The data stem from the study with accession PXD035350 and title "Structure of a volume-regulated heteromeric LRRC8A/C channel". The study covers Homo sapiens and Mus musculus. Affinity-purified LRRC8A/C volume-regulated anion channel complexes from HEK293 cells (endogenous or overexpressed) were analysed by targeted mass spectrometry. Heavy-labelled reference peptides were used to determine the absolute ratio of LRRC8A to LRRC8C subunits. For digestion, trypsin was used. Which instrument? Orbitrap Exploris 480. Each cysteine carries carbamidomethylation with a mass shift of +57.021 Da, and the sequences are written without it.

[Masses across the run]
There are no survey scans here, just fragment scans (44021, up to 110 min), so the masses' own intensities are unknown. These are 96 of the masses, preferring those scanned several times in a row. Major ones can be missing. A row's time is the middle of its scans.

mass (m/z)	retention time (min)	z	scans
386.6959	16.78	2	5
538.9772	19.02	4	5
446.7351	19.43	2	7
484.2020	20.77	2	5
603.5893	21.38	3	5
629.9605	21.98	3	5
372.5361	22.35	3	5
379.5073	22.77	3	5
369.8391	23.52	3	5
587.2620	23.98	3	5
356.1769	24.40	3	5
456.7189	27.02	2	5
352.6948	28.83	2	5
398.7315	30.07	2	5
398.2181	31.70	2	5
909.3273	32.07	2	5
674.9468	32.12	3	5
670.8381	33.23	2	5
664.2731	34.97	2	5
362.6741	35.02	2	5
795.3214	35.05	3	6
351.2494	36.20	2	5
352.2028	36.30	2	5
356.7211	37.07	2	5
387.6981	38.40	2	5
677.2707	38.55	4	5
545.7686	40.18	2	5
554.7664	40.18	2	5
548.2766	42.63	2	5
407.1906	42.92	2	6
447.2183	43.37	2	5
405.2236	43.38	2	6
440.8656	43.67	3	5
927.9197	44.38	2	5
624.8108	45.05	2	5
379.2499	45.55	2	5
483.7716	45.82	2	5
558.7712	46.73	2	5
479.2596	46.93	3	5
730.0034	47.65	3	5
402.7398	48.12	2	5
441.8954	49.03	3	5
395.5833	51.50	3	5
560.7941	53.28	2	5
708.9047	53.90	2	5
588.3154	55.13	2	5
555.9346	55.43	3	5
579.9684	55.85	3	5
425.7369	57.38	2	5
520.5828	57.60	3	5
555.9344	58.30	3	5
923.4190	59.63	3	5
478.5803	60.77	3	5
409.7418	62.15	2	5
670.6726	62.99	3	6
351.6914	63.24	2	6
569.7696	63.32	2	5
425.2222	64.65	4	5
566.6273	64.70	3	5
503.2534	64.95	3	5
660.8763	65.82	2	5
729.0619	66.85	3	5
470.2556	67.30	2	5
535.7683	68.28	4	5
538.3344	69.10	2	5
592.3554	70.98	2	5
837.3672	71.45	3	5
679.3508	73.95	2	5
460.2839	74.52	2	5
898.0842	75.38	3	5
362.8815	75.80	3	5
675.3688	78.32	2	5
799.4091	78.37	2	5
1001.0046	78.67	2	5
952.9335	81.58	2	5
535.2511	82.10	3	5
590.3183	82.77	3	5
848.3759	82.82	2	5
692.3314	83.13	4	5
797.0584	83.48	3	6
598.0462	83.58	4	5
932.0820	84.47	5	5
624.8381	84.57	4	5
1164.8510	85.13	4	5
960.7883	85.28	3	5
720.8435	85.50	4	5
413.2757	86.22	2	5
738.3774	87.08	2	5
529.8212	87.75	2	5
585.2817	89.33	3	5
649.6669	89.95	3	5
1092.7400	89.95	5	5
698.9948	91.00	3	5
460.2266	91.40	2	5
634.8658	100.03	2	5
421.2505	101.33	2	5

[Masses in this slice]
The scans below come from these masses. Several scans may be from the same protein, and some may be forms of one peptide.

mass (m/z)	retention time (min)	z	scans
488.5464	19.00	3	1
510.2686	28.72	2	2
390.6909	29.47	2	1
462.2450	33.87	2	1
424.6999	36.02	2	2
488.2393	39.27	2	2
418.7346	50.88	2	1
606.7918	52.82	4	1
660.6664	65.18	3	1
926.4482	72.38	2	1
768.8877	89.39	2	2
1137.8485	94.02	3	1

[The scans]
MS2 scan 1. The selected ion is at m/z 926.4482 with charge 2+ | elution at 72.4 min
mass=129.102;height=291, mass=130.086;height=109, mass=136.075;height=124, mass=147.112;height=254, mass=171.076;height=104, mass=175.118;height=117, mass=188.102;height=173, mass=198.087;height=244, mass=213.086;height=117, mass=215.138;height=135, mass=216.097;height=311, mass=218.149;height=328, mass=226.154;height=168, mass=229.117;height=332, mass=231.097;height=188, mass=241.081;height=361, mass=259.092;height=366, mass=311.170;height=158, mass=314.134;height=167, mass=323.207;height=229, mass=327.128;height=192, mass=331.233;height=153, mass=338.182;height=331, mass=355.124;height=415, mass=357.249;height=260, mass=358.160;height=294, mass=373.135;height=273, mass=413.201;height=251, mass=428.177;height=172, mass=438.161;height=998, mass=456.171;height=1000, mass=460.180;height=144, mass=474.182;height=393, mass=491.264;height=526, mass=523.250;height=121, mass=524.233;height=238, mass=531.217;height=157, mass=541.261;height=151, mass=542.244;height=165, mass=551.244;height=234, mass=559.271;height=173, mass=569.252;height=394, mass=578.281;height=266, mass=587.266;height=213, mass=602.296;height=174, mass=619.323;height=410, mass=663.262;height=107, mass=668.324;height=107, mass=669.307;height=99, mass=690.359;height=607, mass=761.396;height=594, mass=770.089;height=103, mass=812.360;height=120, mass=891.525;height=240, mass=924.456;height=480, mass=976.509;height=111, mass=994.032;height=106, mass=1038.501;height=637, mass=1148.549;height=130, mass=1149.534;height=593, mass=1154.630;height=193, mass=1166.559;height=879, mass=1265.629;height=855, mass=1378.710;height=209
Labelled peaks: 147.112: y1+ +K, 218.149: y2+ +A, 331.233: y3+ +I, 491.264: y4+ +C, 619.323: y5+ +Q, 690.359: y6+ +A, 761.396: y7+ +A, 924.456: y8+ +Y, 1038.501: y9+ +N, 1166.559: y10+ +Q, 1265.629: y11+ +V, 1378.710: y12+ +L, 259.092: b2+ +EE, 373.135: b3+ +N, 474.182: b4+ +T, 587.266: b5+ +L, 129.102: y1-H2O+, 130.086: y1-NH3+, 602.296: y5-NH3+, 1149.534: y10-NH3+, 241.081: b2-H2O+, 355.124: b3-H2O+, 456.171: b4-H2O+, 569.252: b5-H2O+, 668.324: b6-H2O+, 669.307: b6-NH3+, 231.097: a2+, 559.271: a5+, 188.102: int(NT-CO), 198.087: int(NT-H2O), 215.138: int(TL), 216.097: int(NT), 136.075: imm(Y)
Peptide: EENTLVQNYAAQCIAK (0.99)

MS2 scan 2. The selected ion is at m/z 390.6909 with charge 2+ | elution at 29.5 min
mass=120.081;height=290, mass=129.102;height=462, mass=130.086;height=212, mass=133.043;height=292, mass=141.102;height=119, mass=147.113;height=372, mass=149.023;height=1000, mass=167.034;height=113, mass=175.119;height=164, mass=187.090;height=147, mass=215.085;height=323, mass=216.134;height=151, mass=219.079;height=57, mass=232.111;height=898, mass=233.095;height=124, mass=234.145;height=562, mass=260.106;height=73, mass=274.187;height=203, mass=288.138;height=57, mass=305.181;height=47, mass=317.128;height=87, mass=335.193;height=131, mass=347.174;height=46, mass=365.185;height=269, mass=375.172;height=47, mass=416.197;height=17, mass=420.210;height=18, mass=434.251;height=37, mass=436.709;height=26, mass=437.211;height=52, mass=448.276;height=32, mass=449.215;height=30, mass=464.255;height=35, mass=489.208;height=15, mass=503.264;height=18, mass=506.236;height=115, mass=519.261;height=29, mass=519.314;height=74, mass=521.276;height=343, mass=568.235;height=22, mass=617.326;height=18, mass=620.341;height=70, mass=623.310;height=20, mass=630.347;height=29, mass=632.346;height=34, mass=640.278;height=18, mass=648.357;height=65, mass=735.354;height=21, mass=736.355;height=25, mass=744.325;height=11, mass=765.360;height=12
Labelled peaks: 147.113: y1+ +K, 234.145: y2+ +S, 365.185: y3+ +M, 464.255: y4+ +V, 521.276: y5+ +G, 620.341: y6+ +V, 260.106: b2+ +CV, 317.128: b3+ +G, 416.197: b4+ +V, 129.102: y1-H2O+, 130.086: y1-NH3+, 216.134: y2-H2O+, 347.174: y3-H2O+, 503.264: y5-H2O+, 133.043: a1+, 232.111: a2+, 219.079: int(MS), 288.138: int(GVM), 375.172: int(GVMS)
Peptide: CVGVMSK (0.99)

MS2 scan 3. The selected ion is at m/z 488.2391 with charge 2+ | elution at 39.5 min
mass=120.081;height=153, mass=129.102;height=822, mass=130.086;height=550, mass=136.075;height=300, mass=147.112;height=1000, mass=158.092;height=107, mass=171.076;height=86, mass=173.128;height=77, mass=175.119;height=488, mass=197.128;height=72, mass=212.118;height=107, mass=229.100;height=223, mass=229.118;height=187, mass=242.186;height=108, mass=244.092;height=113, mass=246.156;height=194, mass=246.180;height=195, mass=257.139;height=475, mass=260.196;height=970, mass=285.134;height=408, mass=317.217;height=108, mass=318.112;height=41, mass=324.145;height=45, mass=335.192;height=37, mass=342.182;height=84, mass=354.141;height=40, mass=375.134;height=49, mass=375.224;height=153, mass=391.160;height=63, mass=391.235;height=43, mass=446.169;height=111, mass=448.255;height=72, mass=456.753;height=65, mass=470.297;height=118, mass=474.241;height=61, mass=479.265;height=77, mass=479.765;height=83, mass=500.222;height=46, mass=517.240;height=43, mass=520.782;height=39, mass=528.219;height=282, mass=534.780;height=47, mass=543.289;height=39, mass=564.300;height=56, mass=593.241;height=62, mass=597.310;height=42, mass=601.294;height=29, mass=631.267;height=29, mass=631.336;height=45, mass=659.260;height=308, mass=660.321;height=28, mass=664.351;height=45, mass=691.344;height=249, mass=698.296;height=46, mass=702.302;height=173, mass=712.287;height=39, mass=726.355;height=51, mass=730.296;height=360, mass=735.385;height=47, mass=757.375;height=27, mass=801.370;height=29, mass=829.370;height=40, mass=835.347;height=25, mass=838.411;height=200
Labelled peaks: 147.112: y1+ +K, 246.180: y2+ +V, 317.217: y3+ +A, 448.255: y4+ +M, 691.344: y7+ +GGE, 838.411: y8+ +F, 285.134: b2+ +HF, 528.219: b5+ +GGE, 659.260: b6+ +M, 730.296: b7+ +A, 829.370: b8+ +V, 129.102: y1-H2O+, 130.086: y1-NH3+, 324.145: b3-H2O+, 712.287: b7-H2O+, 257.139: a2+, 500.222: a5+, 631.267: a6+, 702.302: a7+, 801.370: a8+, 244.092: int(GGE), 318.112: int(GEM), 375.134: int(GGEM), 391.160: int(FGGE), 120.081: imm(F)
Peptide: HFGGEMAVK (0.99)

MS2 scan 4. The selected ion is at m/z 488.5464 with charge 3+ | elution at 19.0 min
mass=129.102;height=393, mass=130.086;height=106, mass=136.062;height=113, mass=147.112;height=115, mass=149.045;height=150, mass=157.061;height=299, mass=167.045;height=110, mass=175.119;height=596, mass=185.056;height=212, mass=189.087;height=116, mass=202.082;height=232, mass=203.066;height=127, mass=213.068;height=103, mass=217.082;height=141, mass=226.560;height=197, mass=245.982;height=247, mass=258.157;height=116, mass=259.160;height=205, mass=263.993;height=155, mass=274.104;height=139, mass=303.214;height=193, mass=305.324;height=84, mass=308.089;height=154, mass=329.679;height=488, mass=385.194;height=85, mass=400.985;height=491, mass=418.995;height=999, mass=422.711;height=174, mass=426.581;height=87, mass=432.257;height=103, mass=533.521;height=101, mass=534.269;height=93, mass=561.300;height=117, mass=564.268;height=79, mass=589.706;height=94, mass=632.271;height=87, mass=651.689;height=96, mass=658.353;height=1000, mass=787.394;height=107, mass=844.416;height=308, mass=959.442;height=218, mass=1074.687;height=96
Labelled peaks: 175.119: y1+ +R, 303.214: y2+ +K, 432.257: y3+ +E, 561.300: y4+ +E, 658.353: y5+ +P, 329.679: y5++, 787.394: y6+ +E, 844.416: y7+ +G, 422.711: y7++, 959.442: y8+ +D, 202.082: b2+ +SN, 385.194: y6-H2O++, 185.056: b2-NH3+, 189.087: int(ST), 203.066: int(DS), 217.082: int(TD), 274.104: int(TDG)
Peptide: SNDSTDGEPEEKR (0.99)

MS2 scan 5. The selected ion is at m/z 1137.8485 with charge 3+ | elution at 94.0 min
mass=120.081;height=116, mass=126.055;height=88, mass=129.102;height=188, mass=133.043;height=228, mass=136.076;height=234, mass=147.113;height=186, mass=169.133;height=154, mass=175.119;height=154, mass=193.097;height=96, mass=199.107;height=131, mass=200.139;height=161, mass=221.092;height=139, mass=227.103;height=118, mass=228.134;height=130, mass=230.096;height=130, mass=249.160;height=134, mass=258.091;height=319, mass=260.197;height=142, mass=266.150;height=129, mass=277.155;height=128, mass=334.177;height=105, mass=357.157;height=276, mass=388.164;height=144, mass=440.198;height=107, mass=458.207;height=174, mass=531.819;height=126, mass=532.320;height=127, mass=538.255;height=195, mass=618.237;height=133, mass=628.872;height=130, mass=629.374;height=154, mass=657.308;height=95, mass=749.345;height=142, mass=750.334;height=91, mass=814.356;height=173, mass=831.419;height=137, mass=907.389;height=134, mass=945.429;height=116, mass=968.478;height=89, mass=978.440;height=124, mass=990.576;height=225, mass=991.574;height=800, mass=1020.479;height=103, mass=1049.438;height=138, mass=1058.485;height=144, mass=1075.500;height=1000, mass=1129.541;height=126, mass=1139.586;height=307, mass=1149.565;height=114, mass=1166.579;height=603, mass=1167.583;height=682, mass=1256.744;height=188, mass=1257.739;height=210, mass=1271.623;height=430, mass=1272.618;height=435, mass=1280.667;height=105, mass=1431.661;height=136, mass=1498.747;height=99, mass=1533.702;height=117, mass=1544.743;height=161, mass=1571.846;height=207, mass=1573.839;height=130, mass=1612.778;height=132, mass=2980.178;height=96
Labelled peaks: 147.113: y1+ +K, 749.345: y7+, 978.440: y9+ +TQ, 1075.500: y10+ +P, 538.255: y10++, 1271.623: y12+ +PV, 1431.661: y13+ +C, 228.134: b2+ +NL, 388.164: b3+ +C, 1049.438: b9+, 129.102: y1-H2O+, 657.308: b6-H2O+, 200.139: a2+, 357.157: int(PCV), 458.207: int(TPCV), 618.237: int(PCVTC), 133.043: imm(C(cam)), 136.076: imm(Y), 1272.618: y12+ 13C
Peptide: NLCSSLCVDPYLTPCVTCPVPTQSGQENSK (0.90)

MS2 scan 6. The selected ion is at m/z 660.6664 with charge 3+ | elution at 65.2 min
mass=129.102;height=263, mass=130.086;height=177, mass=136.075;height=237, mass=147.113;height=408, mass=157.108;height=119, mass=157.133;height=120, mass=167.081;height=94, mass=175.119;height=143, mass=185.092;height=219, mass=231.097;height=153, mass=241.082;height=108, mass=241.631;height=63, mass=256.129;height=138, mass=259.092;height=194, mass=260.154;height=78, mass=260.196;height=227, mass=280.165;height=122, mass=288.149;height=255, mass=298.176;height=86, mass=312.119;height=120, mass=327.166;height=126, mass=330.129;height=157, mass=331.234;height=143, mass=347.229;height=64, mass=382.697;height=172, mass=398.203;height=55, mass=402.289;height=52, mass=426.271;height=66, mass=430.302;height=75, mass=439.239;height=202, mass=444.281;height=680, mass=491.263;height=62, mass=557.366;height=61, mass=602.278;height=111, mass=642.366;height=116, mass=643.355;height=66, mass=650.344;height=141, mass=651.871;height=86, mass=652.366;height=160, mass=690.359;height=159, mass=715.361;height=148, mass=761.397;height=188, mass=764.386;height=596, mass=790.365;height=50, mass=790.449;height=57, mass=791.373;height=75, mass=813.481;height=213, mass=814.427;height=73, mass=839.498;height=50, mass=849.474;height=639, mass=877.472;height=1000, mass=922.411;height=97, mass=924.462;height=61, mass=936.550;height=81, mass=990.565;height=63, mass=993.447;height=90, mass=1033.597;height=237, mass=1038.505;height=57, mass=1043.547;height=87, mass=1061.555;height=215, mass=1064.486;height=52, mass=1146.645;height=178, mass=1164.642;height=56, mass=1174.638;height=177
Against scan 1, the neutral mass is about 128.10 Da heavier. The peaks in common include that scan's y1+, y3+, y4+, y6+, y7+, y8+ and y9+. Moved by the same mass: that scan's b4+ to 602.278 (b5+ here), b5+ to 715.361 (b6+ here).
Labelled peaks: 147.113: y1+ +K, 331.234: y3+ +IA, 491.263: y4+ +C, 690.359: y6+ +AQ, 761.397: y7+ +A, 924.462: y8+ +Y, 1038.505: y9+ +N, 602.278: b5+, 715.361: b6+ +L, 814.427: b7+ +V, 129.102: y1-H2O+, 130.086: y1-NH3+, 185.092: b3-H2O++, 136.075: imm(Y)
Peptide: KEENTLVQNYAAQCIAK (0.98)
Further peaks fit a co-eluting peptide: RMPPPANLPSLK, 2+, precursor 660.88. Ions: 260.196: y2+, 288.149: b2+, 347.229: y3+, 444.281: y4+, 557.366: y5+, 650.344: b6+, 764.386: b7+, 839.498: y8+, 877.472: b8+, 936.550: y9+, 1033.597: y10+, 1061.555: b10+, 1164.642: y11+, 1174.638: b11+

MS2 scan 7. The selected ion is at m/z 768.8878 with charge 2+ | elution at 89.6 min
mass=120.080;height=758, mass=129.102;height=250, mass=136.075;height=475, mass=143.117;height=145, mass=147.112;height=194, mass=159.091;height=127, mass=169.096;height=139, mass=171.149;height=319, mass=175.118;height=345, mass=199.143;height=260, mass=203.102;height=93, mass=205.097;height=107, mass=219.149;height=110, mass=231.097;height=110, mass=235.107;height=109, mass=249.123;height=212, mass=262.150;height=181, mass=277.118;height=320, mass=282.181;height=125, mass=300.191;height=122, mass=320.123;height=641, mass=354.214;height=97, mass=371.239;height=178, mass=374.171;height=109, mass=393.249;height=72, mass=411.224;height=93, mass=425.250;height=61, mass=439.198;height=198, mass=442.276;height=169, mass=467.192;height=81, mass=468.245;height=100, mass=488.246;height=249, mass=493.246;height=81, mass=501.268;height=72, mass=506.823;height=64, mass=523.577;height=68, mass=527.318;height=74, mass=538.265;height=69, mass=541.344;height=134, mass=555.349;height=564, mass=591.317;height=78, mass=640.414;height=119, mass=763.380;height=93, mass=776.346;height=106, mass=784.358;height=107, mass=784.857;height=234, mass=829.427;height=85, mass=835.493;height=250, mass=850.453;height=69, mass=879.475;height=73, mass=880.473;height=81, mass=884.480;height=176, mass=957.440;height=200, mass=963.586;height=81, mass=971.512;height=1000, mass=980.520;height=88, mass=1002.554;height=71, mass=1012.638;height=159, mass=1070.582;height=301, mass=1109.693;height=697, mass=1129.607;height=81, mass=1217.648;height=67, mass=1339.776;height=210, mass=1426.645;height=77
Labelled peaks: 175.118: y1+ +R, 371.239: y3+ +PV, 442.276: y4+ +A, 541.344: y5+ +V, 640.414: y6+ +V, 884.480: y8+ +DE, 971.512: y9+ +S, 1070.582: y10+ +V, 1217.648: y11+ +F, 205.097: b2+ +FG, 320.123: b3+ +D, 467.192: b4+ +F, 354.214: y3-NH3+, 425.250: y4-NH3+, 439.198: a4+, 120.080: imm(F)
Peptide: FGDFVSDEVVAPVR (0.99)
Further peaks fit a co-eluting peptide: VVTEPPVVTLLDKK, 2+, precursor 769.46. Ions: 147.112: y1+, 199.143: b2+, 300.191: b3+, 1012.638: y9+, 1109.693: y10+, 1339.776: y12+

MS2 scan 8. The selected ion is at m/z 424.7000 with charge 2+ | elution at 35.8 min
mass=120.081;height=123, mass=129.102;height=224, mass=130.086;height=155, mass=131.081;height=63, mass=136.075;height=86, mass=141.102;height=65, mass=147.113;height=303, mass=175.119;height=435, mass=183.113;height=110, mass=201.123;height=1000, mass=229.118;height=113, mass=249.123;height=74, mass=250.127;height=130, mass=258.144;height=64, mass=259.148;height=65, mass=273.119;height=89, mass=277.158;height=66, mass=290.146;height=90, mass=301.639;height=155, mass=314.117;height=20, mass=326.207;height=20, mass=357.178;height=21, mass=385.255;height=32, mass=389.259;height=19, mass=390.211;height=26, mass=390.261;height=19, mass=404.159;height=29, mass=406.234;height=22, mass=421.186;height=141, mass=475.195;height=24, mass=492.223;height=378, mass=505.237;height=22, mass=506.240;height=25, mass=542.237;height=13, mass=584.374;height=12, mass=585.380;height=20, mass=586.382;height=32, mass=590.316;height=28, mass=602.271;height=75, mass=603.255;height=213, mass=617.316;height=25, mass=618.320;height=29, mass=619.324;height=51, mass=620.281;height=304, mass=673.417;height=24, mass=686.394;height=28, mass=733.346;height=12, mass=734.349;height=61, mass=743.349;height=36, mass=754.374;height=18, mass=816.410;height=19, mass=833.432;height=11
Labelled peaks: 175.119: y1+ +R, 290.146: y2+ +D, 421.186: y3+ +M, 492.223: y4+ +A, 620.281: y5+ +Q, 229.118: b2+ +DL, 357.178: b3+ +Q, 273.119: y2-NH3+, 404.159: y3-NH3+, 475.195: y4-NH3+, 602.271: y5-H2O+, 603.255: y5-NH3+, 301.639: y5-H2O++, 201.123: a2+
Peptide: DLQAMDR (0.99)

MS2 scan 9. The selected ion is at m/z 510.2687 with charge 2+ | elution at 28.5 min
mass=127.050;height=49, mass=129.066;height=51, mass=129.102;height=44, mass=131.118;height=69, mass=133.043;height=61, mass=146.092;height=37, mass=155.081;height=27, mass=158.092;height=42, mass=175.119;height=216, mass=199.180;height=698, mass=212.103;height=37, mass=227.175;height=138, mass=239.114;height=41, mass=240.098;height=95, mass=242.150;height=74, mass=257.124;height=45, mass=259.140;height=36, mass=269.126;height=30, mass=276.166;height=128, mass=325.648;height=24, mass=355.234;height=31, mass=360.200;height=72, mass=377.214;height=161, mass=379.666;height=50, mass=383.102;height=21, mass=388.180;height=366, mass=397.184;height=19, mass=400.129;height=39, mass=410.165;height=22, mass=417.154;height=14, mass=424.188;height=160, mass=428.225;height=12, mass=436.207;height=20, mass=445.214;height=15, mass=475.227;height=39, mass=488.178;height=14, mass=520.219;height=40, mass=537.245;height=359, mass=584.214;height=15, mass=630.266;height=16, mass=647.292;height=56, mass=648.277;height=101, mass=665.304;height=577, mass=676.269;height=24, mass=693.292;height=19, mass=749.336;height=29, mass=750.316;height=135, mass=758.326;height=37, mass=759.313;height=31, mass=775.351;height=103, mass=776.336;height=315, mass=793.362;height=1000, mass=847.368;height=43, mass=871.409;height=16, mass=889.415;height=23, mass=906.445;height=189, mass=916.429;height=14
Labelled peaks: 175.119: y1+ +R, 276.166: y2+ +T, 377.214: y3+ +T, 537.245: y4+ +C, 269.126: y4++, 665.304: y5+ +Q, 793.362: y6+ +Q, 397.184: y6++, 906.445: y7+ +L, 227.175: b2+ +LL, 355.234: b3+ +Q, 158.092: y1-NH3+, 259.140: y2-NH3+, 520.219: y4-NH3+, 647.292: y5-H2O+, 648.277: y5-NH3+, 775.351: y6-H2O+, 776.336: y6-NH3+, 388.180: y6-H2O++, 889.415: y7-NH3+, 445.214: y7-NH3++, 199.180: a2+, 242.150: int(LQ), 257.124: int(QQ), 417.154: int(QQC), 133.043: imm(C(cam))
Peptide: LLQQCTTR (0.99)

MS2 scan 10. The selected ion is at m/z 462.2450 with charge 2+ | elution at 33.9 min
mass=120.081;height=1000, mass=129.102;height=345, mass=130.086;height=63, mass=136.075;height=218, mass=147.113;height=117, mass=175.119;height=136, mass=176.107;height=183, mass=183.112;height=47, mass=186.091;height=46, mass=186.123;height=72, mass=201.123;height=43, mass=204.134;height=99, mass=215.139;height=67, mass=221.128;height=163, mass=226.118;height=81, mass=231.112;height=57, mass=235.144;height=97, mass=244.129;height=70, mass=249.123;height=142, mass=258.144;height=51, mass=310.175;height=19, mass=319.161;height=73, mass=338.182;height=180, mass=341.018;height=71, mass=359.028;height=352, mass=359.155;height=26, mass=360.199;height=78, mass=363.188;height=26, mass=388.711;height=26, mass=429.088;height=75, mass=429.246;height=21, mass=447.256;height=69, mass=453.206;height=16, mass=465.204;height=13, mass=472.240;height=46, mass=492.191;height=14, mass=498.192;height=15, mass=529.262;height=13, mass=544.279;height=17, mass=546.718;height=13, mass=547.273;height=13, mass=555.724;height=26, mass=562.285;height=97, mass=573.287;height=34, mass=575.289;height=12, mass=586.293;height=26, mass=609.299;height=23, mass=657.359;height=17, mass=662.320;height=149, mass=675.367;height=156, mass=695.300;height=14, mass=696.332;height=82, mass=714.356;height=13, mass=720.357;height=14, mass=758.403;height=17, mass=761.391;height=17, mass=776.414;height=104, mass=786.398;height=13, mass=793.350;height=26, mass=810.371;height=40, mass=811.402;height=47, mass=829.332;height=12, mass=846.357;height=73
Labelled peaks: 147.113: y1+ +K, 204.134: y2+ +G, 319.161: y3+ +D, 447.256: y4+ +K, 562.285: y5+ +D, 675.367: y6+ +L, 776.414: y7+ +T, 388.711: y7++, 249.123: b2+ +FT, 720.357: b6+, 129.102: y1-H2O+, 130.086: y1-NH3+, 186.123: y2-H2O+, 429.246: y4-H2O+, 657.359: y6-H2O+, 758.403: y7-H2O+, 231.112: b2-H2O+, 221.128: a2+, 215.139: int(TL), 244.129: int(DK), 359.155: int(DKD), 472.240: int(LDKD), 120.081: imm(F)
Peptide: FTLDKDGK (0.99)

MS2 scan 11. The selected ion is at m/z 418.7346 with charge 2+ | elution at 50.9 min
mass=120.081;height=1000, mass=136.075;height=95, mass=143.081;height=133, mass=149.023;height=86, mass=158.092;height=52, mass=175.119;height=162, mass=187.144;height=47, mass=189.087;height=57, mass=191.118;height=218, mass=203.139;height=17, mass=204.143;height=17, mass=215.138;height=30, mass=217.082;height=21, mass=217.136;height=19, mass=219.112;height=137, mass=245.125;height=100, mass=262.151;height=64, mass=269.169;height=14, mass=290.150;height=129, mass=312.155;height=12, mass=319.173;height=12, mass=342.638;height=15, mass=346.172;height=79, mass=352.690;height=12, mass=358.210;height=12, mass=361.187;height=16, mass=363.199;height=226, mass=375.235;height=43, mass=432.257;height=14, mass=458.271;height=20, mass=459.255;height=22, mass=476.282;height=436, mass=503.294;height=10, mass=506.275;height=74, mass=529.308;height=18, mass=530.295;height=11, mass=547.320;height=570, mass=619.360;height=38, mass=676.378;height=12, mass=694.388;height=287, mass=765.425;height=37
Labelled peaks: 175.119: y1+ +R, 262.151: y2+ +S, 363.199: y3+ +T, 476.282: y4+ +I, 547.320: y5+ +A, 694.388: y6+ +F, 765.425: y7+ +A, 143.081: b2+ +AA, 290.150: b3+ +F, 361.187: b4+ +A, 158.092: y1-NH3+, 245.125: y2-NH3+, 346.172: y3-NH3+, 458.271: y4-H2O+, 459.255: y4-NH3+, 529.308: y5-H2O+, 530.295: y5-NH3+, 676.378: y6-H2O+, 187.144: int(IT-CO), 189.087: int(TS), 191.118: int(AF-CO), 215.138: int(IT), 219.112: int(AF), 120.081: imm(F)
Peptide: AAFAITSR (0.99)

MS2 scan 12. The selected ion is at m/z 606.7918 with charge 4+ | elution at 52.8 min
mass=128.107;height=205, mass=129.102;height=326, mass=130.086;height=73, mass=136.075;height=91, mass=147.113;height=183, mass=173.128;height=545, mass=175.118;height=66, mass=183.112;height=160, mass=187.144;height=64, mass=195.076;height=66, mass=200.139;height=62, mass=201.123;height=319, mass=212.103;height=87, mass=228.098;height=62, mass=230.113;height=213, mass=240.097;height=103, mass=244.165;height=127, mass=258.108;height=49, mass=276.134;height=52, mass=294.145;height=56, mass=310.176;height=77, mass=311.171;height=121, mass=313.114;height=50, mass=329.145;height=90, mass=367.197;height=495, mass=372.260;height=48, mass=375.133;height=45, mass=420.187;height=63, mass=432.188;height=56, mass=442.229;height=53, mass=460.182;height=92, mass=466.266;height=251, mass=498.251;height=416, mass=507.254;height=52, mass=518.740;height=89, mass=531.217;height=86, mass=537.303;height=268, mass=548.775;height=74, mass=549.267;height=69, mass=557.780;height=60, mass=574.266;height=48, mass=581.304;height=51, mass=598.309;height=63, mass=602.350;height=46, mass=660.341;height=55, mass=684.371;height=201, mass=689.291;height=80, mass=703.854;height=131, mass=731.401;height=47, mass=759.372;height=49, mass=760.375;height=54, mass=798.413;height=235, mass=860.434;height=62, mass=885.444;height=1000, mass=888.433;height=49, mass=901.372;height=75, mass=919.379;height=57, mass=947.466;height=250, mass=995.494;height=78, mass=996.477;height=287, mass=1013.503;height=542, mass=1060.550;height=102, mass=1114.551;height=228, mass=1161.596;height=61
Labelled peaks: 147.113: y1+ +K, 244.165: y2+ +P, 372.260: y3+ +K, 602.350: y5+ +TE, 860.434: y7+ +EE, 947.466: y8+ +S, 1060.550: y9+ +L, 1161.596: y10+ +T, 581.304: y10++, 660.341: y12++ +SA, 703.854: y13++ +S, 200.139: b2+ +AK, 574.266: b5+ +CDV, 689.291: b6+ +D, 919.379: b8+ +ET, 129.102: y1-H2O+, 130.086: y1-NH3+, 183.112: b2-NH3+, 901.372: b8-H2O+
Peptide: AKCDVDETVSSATLSEETEKPK (0.99)
Further peaks fit a co-eluting peptide: VTQSNFAVGYK, 2+, precursor 607.31. Ions: 201.123: b2+, 310.176: y2+, 367.197: y3+, 466.266: y4+, 537.303: y5+, 684.371: y6+, 798.413: y7+, 885.444: y8+, 1013.503: y9+, 1114.551: y10+

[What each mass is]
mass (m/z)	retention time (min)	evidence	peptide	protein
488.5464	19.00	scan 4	SNDSTDGEPEEKR	BTAF1
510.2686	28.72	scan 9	LLQQCTTR	BTAF1
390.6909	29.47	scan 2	CVGVMSK	BTAF1
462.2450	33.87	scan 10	FTLDKDGK	BTAF1
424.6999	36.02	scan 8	DLQAMDR	BTAF1 (or a close relative)
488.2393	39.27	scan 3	HFGGEMAVK	BTAF1
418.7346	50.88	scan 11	AAFAITSR	BTAF1
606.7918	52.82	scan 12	AKCDVDETVSSATLSEETEKPK	BTAF1
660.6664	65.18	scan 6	KEENTLVQNYAAQCIAK	BTAF1
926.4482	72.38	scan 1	EENTLVQNYAAQCIAK	BTAF1
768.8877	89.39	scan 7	FGDFVSDEVVAPVR	BTAF1
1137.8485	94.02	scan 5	NLCSSLCVDPYLTPCVTCPVPTQSGQENSK	BTAF1

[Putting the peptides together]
- Scans 1, 2, 3, 4, 5, 6, 7, 8, 9, 10, 11 and 12: 12 peptides of TATA-binding protein-associated factor 172 (BTAF1, O14981). These scans cover residues 234-246, 355-368, 887-911, 922-951, 979-986, 1037-1045, 1129-1135, 1540-1561, 1733-1739 and 1798-1805 of its 1849 residues. 1 of the peptides could also come from a close relative.